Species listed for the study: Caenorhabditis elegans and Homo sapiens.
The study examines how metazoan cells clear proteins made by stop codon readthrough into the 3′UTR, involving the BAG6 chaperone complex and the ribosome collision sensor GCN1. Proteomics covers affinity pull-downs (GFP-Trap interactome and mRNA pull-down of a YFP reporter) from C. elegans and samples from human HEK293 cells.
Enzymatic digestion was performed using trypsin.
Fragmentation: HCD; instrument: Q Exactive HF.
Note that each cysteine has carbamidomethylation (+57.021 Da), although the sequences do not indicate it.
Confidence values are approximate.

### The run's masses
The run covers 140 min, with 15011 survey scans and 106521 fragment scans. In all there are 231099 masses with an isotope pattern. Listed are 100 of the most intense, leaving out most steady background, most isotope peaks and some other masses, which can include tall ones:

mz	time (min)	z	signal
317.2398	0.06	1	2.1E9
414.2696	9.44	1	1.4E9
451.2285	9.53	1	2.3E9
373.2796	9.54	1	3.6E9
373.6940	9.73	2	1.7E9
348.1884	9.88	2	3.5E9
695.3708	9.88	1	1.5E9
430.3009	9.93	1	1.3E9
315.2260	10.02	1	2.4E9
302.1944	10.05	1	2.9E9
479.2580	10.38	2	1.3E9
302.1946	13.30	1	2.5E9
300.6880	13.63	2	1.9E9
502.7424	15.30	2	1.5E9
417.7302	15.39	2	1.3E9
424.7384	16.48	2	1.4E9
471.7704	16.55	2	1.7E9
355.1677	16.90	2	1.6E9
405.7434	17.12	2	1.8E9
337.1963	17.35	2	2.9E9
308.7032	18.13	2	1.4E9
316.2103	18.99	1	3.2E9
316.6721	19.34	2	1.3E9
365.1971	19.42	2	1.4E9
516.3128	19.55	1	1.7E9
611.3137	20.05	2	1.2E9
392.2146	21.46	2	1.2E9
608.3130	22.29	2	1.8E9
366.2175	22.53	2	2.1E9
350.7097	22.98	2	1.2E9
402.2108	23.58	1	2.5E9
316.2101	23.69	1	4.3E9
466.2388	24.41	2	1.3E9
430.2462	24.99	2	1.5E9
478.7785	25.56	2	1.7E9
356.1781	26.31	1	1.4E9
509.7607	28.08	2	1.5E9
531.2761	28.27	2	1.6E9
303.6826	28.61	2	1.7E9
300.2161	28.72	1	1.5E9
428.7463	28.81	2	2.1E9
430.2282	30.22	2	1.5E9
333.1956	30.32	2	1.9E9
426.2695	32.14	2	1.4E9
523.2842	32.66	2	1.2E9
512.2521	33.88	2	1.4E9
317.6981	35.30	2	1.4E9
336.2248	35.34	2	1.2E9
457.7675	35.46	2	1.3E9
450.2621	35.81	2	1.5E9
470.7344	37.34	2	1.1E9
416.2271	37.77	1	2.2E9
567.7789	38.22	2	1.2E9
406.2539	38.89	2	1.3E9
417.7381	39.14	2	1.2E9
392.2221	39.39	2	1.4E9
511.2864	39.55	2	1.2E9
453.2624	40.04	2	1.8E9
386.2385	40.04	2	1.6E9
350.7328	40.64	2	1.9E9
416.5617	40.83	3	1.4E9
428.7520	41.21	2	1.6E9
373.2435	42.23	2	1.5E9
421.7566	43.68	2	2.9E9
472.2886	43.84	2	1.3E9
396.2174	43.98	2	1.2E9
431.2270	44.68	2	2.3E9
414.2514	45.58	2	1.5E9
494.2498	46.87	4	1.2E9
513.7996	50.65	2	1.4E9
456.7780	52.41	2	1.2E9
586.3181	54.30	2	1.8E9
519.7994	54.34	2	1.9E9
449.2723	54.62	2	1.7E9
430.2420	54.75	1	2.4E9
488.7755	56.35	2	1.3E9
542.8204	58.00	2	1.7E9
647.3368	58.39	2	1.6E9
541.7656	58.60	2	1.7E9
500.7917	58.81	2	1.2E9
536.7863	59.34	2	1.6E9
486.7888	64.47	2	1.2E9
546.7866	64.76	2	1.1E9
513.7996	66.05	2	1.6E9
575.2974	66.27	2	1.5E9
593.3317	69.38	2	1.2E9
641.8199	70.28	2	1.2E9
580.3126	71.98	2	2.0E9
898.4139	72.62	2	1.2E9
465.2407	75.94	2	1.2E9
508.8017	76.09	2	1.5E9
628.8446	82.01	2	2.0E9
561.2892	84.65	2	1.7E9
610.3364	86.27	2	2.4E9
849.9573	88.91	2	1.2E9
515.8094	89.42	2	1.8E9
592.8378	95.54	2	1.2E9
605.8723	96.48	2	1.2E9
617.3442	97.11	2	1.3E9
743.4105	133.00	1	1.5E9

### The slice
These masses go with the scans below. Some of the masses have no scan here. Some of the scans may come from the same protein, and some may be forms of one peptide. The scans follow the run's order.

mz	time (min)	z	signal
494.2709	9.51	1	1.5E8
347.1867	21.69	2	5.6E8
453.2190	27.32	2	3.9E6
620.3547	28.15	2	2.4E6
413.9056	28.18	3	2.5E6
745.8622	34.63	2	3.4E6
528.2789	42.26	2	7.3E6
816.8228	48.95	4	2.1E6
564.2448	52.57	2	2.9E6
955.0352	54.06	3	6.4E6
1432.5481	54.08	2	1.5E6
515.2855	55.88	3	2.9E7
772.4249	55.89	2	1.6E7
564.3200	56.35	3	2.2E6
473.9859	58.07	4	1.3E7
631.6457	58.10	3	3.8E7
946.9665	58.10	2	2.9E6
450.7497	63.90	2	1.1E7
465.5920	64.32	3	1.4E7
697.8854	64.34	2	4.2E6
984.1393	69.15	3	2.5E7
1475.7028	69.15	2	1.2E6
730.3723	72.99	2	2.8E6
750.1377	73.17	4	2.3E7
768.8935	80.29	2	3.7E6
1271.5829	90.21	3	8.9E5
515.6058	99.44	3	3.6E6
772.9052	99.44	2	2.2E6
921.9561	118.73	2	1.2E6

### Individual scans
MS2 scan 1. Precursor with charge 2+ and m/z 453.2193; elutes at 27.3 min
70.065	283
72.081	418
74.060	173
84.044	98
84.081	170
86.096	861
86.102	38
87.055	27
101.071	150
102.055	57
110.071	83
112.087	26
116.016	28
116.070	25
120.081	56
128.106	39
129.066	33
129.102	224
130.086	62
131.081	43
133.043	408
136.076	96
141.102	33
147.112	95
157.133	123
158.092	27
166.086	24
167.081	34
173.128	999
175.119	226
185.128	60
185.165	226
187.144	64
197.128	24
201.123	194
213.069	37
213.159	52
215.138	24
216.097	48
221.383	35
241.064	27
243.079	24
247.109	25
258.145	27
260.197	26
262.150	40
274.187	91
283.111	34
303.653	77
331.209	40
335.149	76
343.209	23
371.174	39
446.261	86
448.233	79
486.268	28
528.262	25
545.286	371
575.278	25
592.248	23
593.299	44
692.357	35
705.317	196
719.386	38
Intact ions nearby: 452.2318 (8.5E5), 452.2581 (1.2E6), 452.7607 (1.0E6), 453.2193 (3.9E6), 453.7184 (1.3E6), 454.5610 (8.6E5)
Best match: TVCPLCR (0.99)
From: Peroxisome assembly protein 12 (PEX12, O00623, Homo sapiens)
Assigned peaks:
imm. P 70.065
imm. V 72.081
a1 74.060
imm. L/I 86.096
imm. R-NH3 112.087
imm. C(cam) 133.043
y1-NH3 158.092
a2 173.128
y1 175.119
b2 201.123
y2 335.149
int CPL 371.174
y3 448.233
y4-NH3 528.262
y4 545.286
y5 705.317

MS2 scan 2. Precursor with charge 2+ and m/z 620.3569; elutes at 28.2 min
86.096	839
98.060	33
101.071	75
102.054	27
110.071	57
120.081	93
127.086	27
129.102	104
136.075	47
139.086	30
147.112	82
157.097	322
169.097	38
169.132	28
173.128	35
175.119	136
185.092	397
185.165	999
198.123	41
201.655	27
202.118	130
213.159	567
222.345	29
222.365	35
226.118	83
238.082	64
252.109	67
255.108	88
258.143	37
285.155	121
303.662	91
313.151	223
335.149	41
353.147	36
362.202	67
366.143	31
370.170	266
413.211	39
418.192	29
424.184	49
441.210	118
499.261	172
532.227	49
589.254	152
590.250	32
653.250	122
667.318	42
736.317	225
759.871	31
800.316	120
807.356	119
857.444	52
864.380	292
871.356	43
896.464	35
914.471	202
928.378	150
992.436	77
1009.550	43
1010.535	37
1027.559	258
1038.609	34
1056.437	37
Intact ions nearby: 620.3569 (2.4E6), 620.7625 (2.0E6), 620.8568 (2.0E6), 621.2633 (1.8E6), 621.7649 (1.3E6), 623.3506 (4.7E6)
Best match: IVLGGTTVHNTK (0.85)
From: Vacuolar protein sorting-associated protein 45 (VPS45, Q9NRW7, Homo sapiens)
Assigned peaks:
imm. L/I 86.096
imm. H 110.071
y1-H2O 129.102
y1 147.112
a2 185.165
b2 213.159
int HN 252.109
y3 362.202
y4 499.261
y8 857.444
y9-H2O 896.464
y9 914.471
y10 1027.559

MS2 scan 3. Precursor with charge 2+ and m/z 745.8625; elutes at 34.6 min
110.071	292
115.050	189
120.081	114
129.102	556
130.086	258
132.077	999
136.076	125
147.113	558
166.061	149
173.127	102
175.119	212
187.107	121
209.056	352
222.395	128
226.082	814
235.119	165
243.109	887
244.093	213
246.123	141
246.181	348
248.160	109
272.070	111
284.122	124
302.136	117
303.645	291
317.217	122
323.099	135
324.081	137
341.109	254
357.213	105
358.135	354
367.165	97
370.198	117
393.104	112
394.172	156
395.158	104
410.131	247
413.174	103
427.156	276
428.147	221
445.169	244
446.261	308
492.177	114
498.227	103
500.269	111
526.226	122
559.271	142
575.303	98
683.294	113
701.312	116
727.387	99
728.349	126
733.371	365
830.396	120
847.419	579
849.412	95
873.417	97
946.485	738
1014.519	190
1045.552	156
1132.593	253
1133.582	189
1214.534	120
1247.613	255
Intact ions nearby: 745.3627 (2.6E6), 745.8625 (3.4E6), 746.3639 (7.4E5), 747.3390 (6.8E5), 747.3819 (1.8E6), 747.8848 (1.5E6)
Best match: NQDSVVNGTEAEVK as its M+1 isotope (0.90)
Assigned peaks:
y1-H2O 129.102
y1-NH3 130.086
y1 147.113
int SV 187.107
b2-NH3 226.082
b2 243.109
int QD 244.093
y2 246.181
int DSV-H2O 284.122
int DSV 302.136
b3-NH3 341.109
y3-H2O 357.213
b3 358.135
b4-H2O 427.156
b4 445.169
y4 446.261
b5-H2O 526.226
y5 575.303
y7 733.371
y8-NH3 830.396
y8 847.419
y9 946.485
y10 1045.552
y11 1132.593
y12 1247.613

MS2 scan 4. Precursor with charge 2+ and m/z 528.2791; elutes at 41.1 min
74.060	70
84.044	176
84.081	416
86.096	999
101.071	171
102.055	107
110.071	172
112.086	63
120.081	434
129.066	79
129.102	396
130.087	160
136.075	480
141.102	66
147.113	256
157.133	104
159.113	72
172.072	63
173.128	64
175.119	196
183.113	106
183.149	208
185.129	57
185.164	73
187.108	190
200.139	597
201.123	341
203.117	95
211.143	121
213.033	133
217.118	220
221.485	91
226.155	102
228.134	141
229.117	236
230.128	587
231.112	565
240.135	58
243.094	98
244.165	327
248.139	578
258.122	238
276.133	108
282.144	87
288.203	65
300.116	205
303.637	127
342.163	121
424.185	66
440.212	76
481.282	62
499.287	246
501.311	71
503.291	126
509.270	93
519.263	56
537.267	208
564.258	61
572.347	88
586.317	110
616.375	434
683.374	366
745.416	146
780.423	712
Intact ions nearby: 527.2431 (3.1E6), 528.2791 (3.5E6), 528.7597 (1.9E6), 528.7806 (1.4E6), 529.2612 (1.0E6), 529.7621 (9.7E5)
Best match: QFPPSPSAPK (0.99)
From: Peroxisomal membrane protein PEX14 (PEX14, O75381, Homo sapiens)
Assigned peaks:
imm. Q-NH3 84.044
imm. K-NH3 84.081
a1 101.071
imm. F 120.081
y1-H2O 129.102
y1-NH3 130.087
y1 147.113
y2-H2O 226.155
y2 244.165
a2 248.139
b2-H2O 258.122
b2 276.133
int PPS 282.144
int PSPSA 440.212
y5 499.287
int PPSPSA 537.267
y6 586.317
y7 683.374
y8 780.423

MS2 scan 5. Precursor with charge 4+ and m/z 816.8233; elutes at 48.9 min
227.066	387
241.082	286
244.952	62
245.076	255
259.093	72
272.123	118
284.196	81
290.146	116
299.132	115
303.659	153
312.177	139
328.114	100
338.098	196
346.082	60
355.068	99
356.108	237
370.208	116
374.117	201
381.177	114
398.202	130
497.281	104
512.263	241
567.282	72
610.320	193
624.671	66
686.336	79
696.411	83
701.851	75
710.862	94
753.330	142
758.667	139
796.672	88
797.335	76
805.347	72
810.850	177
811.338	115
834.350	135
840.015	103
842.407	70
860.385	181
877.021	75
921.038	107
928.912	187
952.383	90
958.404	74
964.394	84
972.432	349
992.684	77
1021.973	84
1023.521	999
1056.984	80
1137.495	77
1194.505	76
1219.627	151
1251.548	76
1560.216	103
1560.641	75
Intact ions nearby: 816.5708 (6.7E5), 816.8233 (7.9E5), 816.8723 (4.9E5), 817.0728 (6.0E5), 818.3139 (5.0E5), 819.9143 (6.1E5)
Best match: EDEEDEEDDDVSHVDEEDCLGVQREDR as its M+1 isotope (0.90)
From: Peroxisomal membrane protein PEX14 (PEX14, O75381, Homo sapiens)
Assigned peaks:
b2-H2O 227.066
b2 245.076
y2 290.146
b3-H2O 356.108
b3 374.117
y12²⁺ 753.330
y20³⁺ 796.672
y13²⁺ 810.850
y7-NH3 842.407
y14²⁺ 860.385
y23³⁺ 921.038
y15²⁺ 928.912
y16²⁺ 972.432
y17²⁺ 1021.973
y20²⁺ 1194.505

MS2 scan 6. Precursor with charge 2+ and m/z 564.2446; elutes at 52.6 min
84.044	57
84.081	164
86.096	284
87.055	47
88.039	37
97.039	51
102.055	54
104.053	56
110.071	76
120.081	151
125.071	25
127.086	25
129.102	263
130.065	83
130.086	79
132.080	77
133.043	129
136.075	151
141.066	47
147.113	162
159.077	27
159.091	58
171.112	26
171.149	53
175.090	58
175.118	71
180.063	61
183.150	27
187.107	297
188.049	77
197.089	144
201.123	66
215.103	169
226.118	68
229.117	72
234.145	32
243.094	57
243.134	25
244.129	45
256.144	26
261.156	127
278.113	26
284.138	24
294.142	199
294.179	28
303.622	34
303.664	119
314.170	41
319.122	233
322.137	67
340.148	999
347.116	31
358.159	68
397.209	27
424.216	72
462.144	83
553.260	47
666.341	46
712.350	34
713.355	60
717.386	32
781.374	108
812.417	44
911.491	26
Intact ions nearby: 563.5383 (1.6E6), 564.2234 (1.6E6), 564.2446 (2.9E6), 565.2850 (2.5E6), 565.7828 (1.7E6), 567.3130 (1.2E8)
Best match: CWDLEYNK (0.99)
From: Pleiotropic regulator 1 (PLRG1, O43660, Homo sapiens)
Assigned peaks:
imm. E-H2O 84.044
imm. K-NH3 84.081
imm. L/I 86.096
imm. N 87.055
imm. D 88.039
imm. E 102.055
y1-H2O 129.102
y1-NH3 130.086
a1 133.043
imm. Y 136.075
y1 147.113
imm. W 159.091
y2-NH3 244.129
y2 261.156
a2 319.122
int DLE-H2O 340.148
b2 347.116
int DLE 358.159
y3 424.216
b3 462.144
y4 553.260
y5 666.341
y6 781.374

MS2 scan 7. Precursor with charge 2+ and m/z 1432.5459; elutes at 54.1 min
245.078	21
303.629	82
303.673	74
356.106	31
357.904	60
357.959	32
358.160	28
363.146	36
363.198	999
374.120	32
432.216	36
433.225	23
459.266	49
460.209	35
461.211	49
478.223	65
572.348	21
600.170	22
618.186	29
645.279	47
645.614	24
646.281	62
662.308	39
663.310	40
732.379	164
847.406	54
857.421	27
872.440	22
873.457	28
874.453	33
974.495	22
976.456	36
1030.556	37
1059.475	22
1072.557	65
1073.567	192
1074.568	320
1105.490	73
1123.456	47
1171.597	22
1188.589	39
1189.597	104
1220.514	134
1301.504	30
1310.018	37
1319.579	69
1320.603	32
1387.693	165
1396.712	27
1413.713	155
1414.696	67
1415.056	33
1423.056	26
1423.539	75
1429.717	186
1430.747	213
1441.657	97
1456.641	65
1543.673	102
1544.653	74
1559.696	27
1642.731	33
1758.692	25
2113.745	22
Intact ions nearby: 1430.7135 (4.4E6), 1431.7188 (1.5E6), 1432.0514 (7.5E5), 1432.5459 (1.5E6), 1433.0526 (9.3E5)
Best match: EDEEDEEDDDVSHVDEEDCLGVQR as its M+1 isotope (0.99)
From: Peroxisomal membrane protein PEX14 (PEX14, O75381, Homo sapiens)
Assigned peaks:
b2 245.078
b3-H2O 356.106
b3 374.120
y4 459.266
y5 572.348
b5-H2O 600.170
b5 618.186
y6 732.379
y7 847.406
y8 976.456
y9 1105.490
y19²⁺ 1123.456
y10 1220.514
y22-NH3²⁺ 1301.504
y22²⁺ 1310.018
y11 1319.579
precursor-NH3²⁺ 1423.539
y12 1456.641
y13 1543.673
y14 1642.731

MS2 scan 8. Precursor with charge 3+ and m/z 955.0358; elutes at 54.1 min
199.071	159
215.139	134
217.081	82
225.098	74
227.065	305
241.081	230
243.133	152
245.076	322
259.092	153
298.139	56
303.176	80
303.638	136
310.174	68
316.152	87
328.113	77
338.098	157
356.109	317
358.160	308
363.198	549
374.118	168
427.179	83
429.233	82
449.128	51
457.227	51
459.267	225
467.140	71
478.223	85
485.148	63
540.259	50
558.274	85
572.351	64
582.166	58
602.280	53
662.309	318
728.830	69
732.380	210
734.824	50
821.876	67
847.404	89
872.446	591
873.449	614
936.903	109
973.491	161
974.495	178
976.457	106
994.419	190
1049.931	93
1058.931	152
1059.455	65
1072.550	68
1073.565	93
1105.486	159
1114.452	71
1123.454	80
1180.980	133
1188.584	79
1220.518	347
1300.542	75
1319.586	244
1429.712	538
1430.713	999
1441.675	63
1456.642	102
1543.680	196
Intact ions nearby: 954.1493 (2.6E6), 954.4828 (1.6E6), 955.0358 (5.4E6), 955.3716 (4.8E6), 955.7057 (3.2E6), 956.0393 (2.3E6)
Best match: EDEEDEEDDDVSHVDEEDCLGVQR (0.99)
From: Peroxisomal membrane protein PEX14 (PEX14, O75381, Homo sapiens)
Assigned peaks:
a2 217.081
b2-H2O 227.065
b2 245.076
y2 303.176
b3-H2O 356.109
b3 374.118
y4 459.267
b4-H2O 485.148
y5 572.351
y12²⁺ 728.830
y6 732.380
y14²⁺ 821.876
y7 847.404
y16²⁺ 936.903
y8 976.457
y17²⁺ 994.419
y18-H2O²⁺ 1049.931
y18²⁺ 1058.931
y9 1105.486
y19-H2O²⁺ 1114.452
y19²⁺ 1123.454
y20²⁺ 1180.980
y10 1220.518
y11 1319.586
y12 1456.642
y13 1543.680

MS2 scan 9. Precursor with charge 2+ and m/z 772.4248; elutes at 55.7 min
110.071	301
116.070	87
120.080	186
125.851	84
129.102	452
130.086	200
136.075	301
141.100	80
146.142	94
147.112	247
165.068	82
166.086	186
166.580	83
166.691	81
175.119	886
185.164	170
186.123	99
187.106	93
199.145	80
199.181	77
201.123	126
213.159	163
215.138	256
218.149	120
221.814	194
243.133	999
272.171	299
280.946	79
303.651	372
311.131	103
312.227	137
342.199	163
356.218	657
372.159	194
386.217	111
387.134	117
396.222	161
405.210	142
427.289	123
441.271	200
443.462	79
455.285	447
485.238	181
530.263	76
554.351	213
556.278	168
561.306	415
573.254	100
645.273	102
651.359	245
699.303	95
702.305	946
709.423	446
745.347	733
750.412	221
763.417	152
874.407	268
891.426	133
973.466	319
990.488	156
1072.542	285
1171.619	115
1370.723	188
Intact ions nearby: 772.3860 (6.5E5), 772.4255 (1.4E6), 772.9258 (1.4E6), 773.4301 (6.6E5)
Best match: IEIVVVGTGDRTER (0.99)
From: NADH dehydrogenase [ubiquinone] 1 alpha subcomplex assembly factor 3 (NDUFAF3, Q9BU61, Homo sapiens)
Assigned peaks:
y1 175.119
a2 215.138
b2 243.133
int IVV 312.227
int EIV 342.199
b3 356.218
y3 405.210
a4 427.289
int EIVV 441.271
b4 455.285
b5 554.351
y4 561.306
y12²⁺ 651.359
precursor-H2O²⁺ 763.417
y8-NH3 874.407
y8 891.426
y9-NH3 973.466
y9 990.488
y10-NH3 1072.542

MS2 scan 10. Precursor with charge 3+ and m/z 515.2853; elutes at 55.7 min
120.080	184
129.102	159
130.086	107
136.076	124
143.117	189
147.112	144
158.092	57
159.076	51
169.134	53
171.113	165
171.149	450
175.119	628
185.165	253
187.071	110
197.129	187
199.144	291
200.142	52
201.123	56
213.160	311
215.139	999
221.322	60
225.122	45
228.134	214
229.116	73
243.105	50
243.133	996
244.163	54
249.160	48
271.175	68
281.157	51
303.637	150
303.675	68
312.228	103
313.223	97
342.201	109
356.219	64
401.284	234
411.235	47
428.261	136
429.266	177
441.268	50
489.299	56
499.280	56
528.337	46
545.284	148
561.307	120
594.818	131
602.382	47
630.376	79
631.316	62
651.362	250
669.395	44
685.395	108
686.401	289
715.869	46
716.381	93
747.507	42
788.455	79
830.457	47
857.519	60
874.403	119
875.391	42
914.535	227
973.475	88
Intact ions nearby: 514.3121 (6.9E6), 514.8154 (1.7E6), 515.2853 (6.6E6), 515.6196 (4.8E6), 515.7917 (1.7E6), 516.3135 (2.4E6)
The same neutral mass as scan 9, in a different charge state and at about the same time. Recurring here: scan 9's b2, b3, y1, y4 and y12²⁺.
Best match: IEIVVVGTGDRTER (0.90)
From: NADH dehydrogenase [ubiquinone] 1 alpha subcomplex assembly factor 3 (NDUFAF3, Q9BU61, Homo sapiens)
Assigned peaks:
y1-NH3 158.092
y1 175.119
a2 215.139
b2-H2O 225.122
b2 243.133
y4²⁺ 281.157
int IVV 312.228
int EIV 342.201
b3 356.219
int EIVV 441.268
y10²⁺ 545.284
y4 561.307
y11²⁺ 594.818
y12²⁺ 651.362
y8-NH3 874.403
y9-NH3 973.475

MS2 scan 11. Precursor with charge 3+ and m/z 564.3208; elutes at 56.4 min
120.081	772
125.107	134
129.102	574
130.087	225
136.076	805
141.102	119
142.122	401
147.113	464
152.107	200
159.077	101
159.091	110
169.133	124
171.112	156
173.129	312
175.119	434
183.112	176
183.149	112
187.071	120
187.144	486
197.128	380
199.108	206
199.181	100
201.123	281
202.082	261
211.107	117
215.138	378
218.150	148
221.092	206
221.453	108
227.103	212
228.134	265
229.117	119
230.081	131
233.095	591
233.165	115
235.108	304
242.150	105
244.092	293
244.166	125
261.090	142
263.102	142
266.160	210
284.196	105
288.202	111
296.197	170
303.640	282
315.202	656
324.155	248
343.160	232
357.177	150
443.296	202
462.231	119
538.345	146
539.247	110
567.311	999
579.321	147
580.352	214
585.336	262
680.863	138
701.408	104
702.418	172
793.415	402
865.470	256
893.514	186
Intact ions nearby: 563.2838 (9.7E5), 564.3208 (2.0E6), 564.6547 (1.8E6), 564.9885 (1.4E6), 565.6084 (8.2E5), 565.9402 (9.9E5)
Best match: LTVQDIQALEHKPAK (0.99)
From: Peroxisome assembly protein 12 (PEX12, O00623, Homo sapiens)
Assigned peaks:
y1-H2O 129.102
y1-NH3 130.087
y1 147.113
a2 187.144
b2-H2O 197.128
y2-NH3 201.123
b2 215.138
y2 218.150
b3-H2O 296.197
y3 315.202
int VQD 343.160
int QDI 357.177
y4 443.296
y5 580.352
y12-NH3²⁺ 680.863
y8 893.514

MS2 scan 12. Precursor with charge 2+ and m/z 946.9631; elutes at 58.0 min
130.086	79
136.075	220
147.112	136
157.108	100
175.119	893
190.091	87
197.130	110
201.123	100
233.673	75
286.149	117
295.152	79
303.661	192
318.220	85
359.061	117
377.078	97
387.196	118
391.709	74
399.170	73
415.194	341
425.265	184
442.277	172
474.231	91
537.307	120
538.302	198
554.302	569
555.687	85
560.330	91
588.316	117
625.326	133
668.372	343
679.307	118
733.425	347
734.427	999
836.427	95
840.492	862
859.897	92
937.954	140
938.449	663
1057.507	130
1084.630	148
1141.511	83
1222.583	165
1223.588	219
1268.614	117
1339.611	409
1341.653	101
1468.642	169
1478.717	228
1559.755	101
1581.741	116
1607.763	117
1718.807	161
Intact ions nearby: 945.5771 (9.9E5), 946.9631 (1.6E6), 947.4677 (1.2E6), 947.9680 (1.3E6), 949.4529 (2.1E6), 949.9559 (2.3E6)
Best match: REEPLPNPGSFDELHR (0.99)
From: Mitochondrial import receptor subunit TOM40B (TOMM40L, Q969M1, Homo sapiens)
Assigned peaks:
y1-H2O 157.108
y1 175.119
b2 286.149
y2-NH3 295.152
a3 387.196
b3 415.194
y3 425.265
y4 554.302
b5 625.326
b7 836.427
b15²⁺ 859.897
precursor-H2O²⁺ 937.954
precursor-NH3²⁺ 938.449
y9 1057.507
y11 1268.614
b12 1339.611
b13 1468.642
y13 1478.717
b14 1581.741
y14 1607.763
b15 1718.807

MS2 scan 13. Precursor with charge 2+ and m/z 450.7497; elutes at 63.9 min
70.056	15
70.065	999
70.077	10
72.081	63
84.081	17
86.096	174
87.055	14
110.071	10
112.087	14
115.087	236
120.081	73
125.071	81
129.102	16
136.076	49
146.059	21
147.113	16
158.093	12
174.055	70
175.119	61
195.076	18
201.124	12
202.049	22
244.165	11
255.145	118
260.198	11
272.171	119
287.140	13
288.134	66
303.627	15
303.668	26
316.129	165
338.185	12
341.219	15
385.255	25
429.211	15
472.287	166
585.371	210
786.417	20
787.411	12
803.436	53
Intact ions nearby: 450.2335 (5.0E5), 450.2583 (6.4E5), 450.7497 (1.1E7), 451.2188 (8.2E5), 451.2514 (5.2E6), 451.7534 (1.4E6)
Best match: SLMPSIPR (0.90); else LLECLPR (0.05)
Different peptides fit this precursor.
From: Serine/threonine-protein kinase ULK2 (ULK2, Q8IYT8, Homo sapiens)
Assigned peaks, taking the likeliest candidate:
imm. P 70.065
imm. L/I 86.096
imm. R-NH3 112.087
y1-NH3 158.093
y1 175.119
b2 201.124
y2-NH3 255.145
y2 272.171
y3 385.255
b4 429.211
y4 472.287

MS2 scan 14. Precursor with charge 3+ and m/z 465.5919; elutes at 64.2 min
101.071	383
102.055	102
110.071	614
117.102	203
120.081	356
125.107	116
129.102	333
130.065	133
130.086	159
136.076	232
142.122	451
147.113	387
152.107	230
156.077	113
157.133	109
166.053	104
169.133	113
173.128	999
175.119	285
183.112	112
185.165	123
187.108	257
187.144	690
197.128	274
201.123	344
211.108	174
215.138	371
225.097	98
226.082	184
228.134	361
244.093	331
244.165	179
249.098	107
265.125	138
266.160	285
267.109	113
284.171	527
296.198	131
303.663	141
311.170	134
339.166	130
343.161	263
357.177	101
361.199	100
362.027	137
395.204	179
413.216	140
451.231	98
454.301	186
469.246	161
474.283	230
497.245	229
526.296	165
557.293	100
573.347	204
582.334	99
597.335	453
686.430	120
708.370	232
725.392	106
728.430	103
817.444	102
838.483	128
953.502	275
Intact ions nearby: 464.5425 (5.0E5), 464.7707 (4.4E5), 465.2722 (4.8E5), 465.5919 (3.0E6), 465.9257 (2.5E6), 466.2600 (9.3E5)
Relative to scan 11, the neutral mass is about 296.19 Da lighter. Shared peaks include that scan's b2 and y1. Moved by the same mass: scan 11's y5 to 284.171 (y2 here), y8 to 597.335 (y5 here).
Best match: LTVQDIQALEHK (0.99)
From: Peroxisome assembly protein 12 (PEX12, O00623, Homo sapiens)
Assigned peaks:
imm. Q 101.071
imm. E 102.055
imm. H 110.071
y1-H2O 129.102
y1-NH3 130.086
y1 147.113
a2 187.144
b2-H2O 197.128
b2 215.138
y2-H2O 266.160
y2 284.171
b3-H2O 296.198
int VQD 343.161
int QDI 357.177
y3-H2O 395.204
y3 413.216
int ALEH 451.231
y4 526.296
b5 557.293
y5 597.335
y6-NH3 708.370
y6 725.392
y7 838.483
y8 953.502

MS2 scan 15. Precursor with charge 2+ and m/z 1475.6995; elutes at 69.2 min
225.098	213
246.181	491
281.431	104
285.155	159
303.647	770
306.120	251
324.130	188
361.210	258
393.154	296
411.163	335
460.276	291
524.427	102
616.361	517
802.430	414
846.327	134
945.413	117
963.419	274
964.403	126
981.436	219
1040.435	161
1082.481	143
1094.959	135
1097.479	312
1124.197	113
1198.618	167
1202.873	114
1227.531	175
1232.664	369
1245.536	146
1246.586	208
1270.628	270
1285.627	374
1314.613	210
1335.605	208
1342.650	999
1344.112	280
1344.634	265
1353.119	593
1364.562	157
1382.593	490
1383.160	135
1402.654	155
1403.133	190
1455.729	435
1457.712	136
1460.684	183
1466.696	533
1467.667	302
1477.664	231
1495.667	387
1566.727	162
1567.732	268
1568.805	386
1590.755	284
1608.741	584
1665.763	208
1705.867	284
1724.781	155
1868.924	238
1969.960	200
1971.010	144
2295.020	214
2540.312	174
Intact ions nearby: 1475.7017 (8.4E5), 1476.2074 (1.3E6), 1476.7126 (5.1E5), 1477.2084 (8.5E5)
Best match: EGHSPEGSTVTYHLLGPQEEGEGVVDVK (0.99)
From: Peroxisomal membrane protein PEX14 (PEX14, O75381, Homo sapiens)
Assigned peaks:
int HS 225.098
y2 246.181
b3-H2O 306.120
b3 324.130
y3 361.210
b4-H2O 393.154
b4 411.163
y4 460.276
y6 616.361
y8 802.430
b10-H2O 963.419
b10 981.436
b11 1082.481
b12-H2O 1227.531
b12 1245.536
y24²⁺ 1270.628
y12 1285.627
y13 1342.650
b26-H2O²⁺ 1344.112
b26²⁺ 1353.119
b13-H2O 1364.562
b13 1382.593
b27²⁺ 1402.654
y14 1455.729
precursor-H2O²⁺ 1466.696
b14-H2O 1477.664
b14 1495.667
y15 1568.805
b15-H2O 1590.755
b15 1608.741
b16 1665.763
y16 1705.867
y17 1868.924
y18 1969.960

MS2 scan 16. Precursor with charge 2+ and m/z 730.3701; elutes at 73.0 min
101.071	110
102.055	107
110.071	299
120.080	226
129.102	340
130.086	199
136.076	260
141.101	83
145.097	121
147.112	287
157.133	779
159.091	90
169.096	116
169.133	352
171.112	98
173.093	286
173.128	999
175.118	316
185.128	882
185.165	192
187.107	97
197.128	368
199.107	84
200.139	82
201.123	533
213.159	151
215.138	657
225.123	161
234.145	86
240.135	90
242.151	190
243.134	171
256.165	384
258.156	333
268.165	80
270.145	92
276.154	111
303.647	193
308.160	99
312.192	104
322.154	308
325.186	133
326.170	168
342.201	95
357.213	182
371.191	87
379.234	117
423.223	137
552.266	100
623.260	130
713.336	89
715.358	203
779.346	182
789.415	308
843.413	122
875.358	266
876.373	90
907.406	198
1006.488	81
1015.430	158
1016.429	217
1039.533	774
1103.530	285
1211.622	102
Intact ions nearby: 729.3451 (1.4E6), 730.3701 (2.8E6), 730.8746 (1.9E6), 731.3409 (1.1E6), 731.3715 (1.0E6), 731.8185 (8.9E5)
Best match: AIATPVQGVWDM[+15.9949]R (0.99)
From: Protein argonaute-2 (AGO2, Q9UKV8, Homo sapiens)
Assigned peaks:
imm. Q 101.071
a2 157.133
imm. W 159.091
y1 175.118
b2 185.128
b3 256.165
y2-CH4SO 258.156
int ATP 270.145
y2 322.154
int PVQ 325.186
b4 357.213
y9²⁺ 552.266
y4 623.260
y6 779.346
y7-CH4SO 843.413
y7 907.406
y9-CH4SO 1039.533
y9 1103.530
y11-CH4SO 1211.622

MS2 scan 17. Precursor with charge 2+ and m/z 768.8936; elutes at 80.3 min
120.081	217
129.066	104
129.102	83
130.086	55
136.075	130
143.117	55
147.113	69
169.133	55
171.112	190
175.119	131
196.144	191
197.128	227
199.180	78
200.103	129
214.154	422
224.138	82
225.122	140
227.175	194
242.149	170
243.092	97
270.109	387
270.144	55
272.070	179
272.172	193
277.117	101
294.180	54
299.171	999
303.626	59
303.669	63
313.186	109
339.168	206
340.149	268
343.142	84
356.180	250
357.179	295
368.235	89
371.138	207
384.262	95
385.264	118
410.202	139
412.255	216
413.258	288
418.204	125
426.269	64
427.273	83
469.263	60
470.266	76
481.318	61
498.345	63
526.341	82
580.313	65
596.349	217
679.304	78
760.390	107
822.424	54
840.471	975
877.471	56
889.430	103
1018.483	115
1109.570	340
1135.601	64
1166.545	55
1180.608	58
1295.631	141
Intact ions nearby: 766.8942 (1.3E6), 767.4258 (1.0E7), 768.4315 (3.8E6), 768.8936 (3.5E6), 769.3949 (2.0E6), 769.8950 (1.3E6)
Best match: QIDAPGDPFPLNPR (0.99)
From: Pre-rRNA-processing protein TSR1 homolog (TSR1, Q2NL82, Homo sapiens)
Assigned peaks:
imm. F 120.081
y1 175.119
a2 214.154
b2-H2O 224.138
b2-NH3 225.122
b2 242.149
int PGD 270.109
y2 272.172
b3-H2O 339.168
b3-NH3 340.149
b3 357.179
b4-H2O 410.202
y5 596.349
b7-H2O 679.304
precursor-NH3²⁺ 760.390
y7 840.471
y10 1109.570
y11 1180.608
y12 1295.631

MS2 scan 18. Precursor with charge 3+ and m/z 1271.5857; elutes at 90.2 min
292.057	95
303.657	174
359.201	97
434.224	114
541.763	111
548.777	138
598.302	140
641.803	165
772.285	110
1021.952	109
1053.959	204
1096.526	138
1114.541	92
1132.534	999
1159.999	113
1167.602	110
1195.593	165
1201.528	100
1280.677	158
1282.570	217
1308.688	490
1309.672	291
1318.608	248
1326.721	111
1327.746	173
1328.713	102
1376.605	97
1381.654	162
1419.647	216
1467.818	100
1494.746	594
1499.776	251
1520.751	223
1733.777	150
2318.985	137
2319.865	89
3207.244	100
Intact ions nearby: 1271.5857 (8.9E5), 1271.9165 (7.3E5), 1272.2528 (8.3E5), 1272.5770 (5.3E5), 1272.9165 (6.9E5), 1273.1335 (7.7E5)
Best match: ADPGRQESLQAEVIPDPM[+15.9949]EGEQTWPTEEELSEAK (0.90)
From: Pre-rRNA-processing protein TSR1 homolog (TSR1, Q2NL82, Homo sapiens)
Assigned peaks:
y4 434.224
b10²⁺ 541.763
b12²⁺ 641.803
y18-CH4SO²⁺ 1021.952
y18²⁺ 1053.959
y10 1132.534
y20²⁺ 1159.999
y11 1318.608
b13 1381.654
y12 1419.647
b14 1494.746
y15 1733.777
y20 2318.985

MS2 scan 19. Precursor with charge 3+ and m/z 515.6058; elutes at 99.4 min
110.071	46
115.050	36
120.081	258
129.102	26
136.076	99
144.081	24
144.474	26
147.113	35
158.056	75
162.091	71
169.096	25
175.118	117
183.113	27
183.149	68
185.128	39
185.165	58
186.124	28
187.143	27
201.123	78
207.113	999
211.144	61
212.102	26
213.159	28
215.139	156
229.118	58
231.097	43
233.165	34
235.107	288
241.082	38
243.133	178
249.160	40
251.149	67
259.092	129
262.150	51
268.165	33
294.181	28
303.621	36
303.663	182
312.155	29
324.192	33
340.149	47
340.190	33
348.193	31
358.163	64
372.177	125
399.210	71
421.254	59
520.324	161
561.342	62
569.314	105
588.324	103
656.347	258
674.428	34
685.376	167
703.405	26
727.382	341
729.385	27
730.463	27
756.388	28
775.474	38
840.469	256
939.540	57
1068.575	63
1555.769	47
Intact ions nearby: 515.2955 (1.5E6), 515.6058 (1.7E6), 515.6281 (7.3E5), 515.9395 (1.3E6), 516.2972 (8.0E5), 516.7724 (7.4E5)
Best match: SFLEEVLASGLHSR (0.99)
From: Vacuolar protein sorting-associated protein 45 (VPS45, Q9NRW7, Homo sapiens)
Assigned peaks:
imm. H 110.071
imm. F 120.081
y1 175.118
int LA 185.128
int VL-CO 185.165
int EV-CO 201.123
a2 207.113
int VL 213.159
int LE-CO 215.139
int EV 229.118
int EE-CO 231.097
b2 235.107
int EE-H2O 241.082
int LE 243.133
int LH 251.149
int EE 259.092
y2 262.150
int EEV-H2O 340.149
b3 348.193
int EEV 358.163
int LEE 372.177
y3 399.210
y5 569.314
y6 656.347
y7 727.382
y13²⁺ 729.385
y8 840.469
y9 939.540
y10 1068.575

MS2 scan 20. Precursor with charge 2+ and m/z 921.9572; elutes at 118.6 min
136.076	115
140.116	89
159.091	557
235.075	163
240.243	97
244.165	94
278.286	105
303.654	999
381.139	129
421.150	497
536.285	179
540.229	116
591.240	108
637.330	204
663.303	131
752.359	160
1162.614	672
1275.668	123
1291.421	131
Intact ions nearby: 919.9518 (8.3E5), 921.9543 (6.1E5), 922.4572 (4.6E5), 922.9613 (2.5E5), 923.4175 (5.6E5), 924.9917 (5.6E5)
Best match: M[+15.9949]SWFLPTVLDTGQGFK (0.90)
From: Transmembrane protein 168 (TMEM168, Q9H0V1, Homo sapiens)
Assigned peaks:
imm. W 159.091
b2 235.075
b3 421.150
y5 536.285
y6 637.330
b5-H2O 663.303
y7 752.359
y11 1162.614

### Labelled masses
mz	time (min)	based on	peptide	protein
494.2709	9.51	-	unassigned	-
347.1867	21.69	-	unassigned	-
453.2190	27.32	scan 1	TVCPLCR	PEX12
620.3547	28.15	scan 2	IVLGGTTVHNTK	VPS45
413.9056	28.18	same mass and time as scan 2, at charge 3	IVLGGTTVHNTK	VPS45
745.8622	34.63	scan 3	NQDSVVNGTEAEVK as its M+1 isotope	-
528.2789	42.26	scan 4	QFPPSPSAPK	PEX14
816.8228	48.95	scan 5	EDEEDEEDDDVSHVDEEDCLGVQREDR as its M+1 isotope	PEX14
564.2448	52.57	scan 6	CWDLEYNK	PLRG1
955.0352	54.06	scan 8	EDEEDEEDDDVSHVDEEDCLGVQR	PEX14
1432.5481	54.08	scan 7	EDEEDEEDDDVSHVDEEDCLGVQR as its M+1 isotope	PEX14
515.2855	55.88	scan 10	IEIVVVGTGDRTER	NDUFAF3
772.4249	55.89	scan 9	IEIVVVGTGDRTER	NDUFAF3
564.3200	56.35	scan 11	LTVQDIQALEHKPAK	PEX12
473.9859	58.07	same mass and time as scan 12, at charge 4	REEPLPNPGSFDELHR	TOMM40L
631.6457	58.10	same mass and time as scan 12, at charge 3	REEPLPNPGSFDELHR	TOMM40L
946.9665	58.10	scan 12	REEPLPNPGSFDELHR	TOMM40L
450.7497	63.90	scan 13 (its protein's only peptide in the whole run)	SLMPSIPR	ULK2 (rests on one peptide)
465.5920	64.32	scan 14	LTVQDIQALEHK	PEX12
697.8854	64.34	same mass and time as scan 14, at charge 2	LTVQDIQALEHK	PEX12
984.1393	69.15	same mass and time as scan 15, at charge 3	EGHSPEGSTVTYHLLGPQEEGEGVVDVK	PEX14
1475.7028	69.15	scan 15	EGHSPEGSTVTYHLLGPQEEGEGVVDVK	PEX14
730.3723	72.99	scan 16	AIATPVQGVWDM[+15.9949]R	AGO2
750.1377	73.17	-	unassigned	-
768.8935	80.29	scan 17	QIDAPGDPFPLNPR	TSR1
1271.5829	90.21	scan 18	ADPGRQESLQAEVIPDPM[+15.9949]EGEQTWPTEEELSEAK	TSR1
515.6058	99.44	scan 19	SFLEEVLASGLHSR	VPS45
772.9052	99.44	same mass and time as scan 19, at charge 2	SFLEEVLASGLHSR	VPS45
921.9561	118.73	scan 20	M[+15.9949]SWFLPTVLDTGQGFK	TMEM168

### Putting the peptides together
- Scans 1, 11 and 14: 3 peptides of Peroxisome assembly protein 12 (PEX12, O00623, Homo sapiens). These scans cover residues 203-217 and 302-308 of its 359 residues.
- Scans 2 and 19: 2 peptides of Vacuolar protein sorting-associated protein 45 (VPS45, Q9NRW7, Homo sapiens). These scans cover residues 530-555 of its 570 residues.
- Scans 4, 5, 7, 8 and 15: 4 peptides of Peroxisomal membrane protein PEX14 (PEX14, O75381, Homo sapiens). These scans cover residues 228-237, 279-306 and 324-350 of its 377 residues.
- Scans 17 and 18: 2 peptides of Pre-rRNA-processing protein TSR1 homolog (TSR1, Q2NL82, Homo sapiens). These scans cover residues 301-314 and 347-380 of its 804 residues.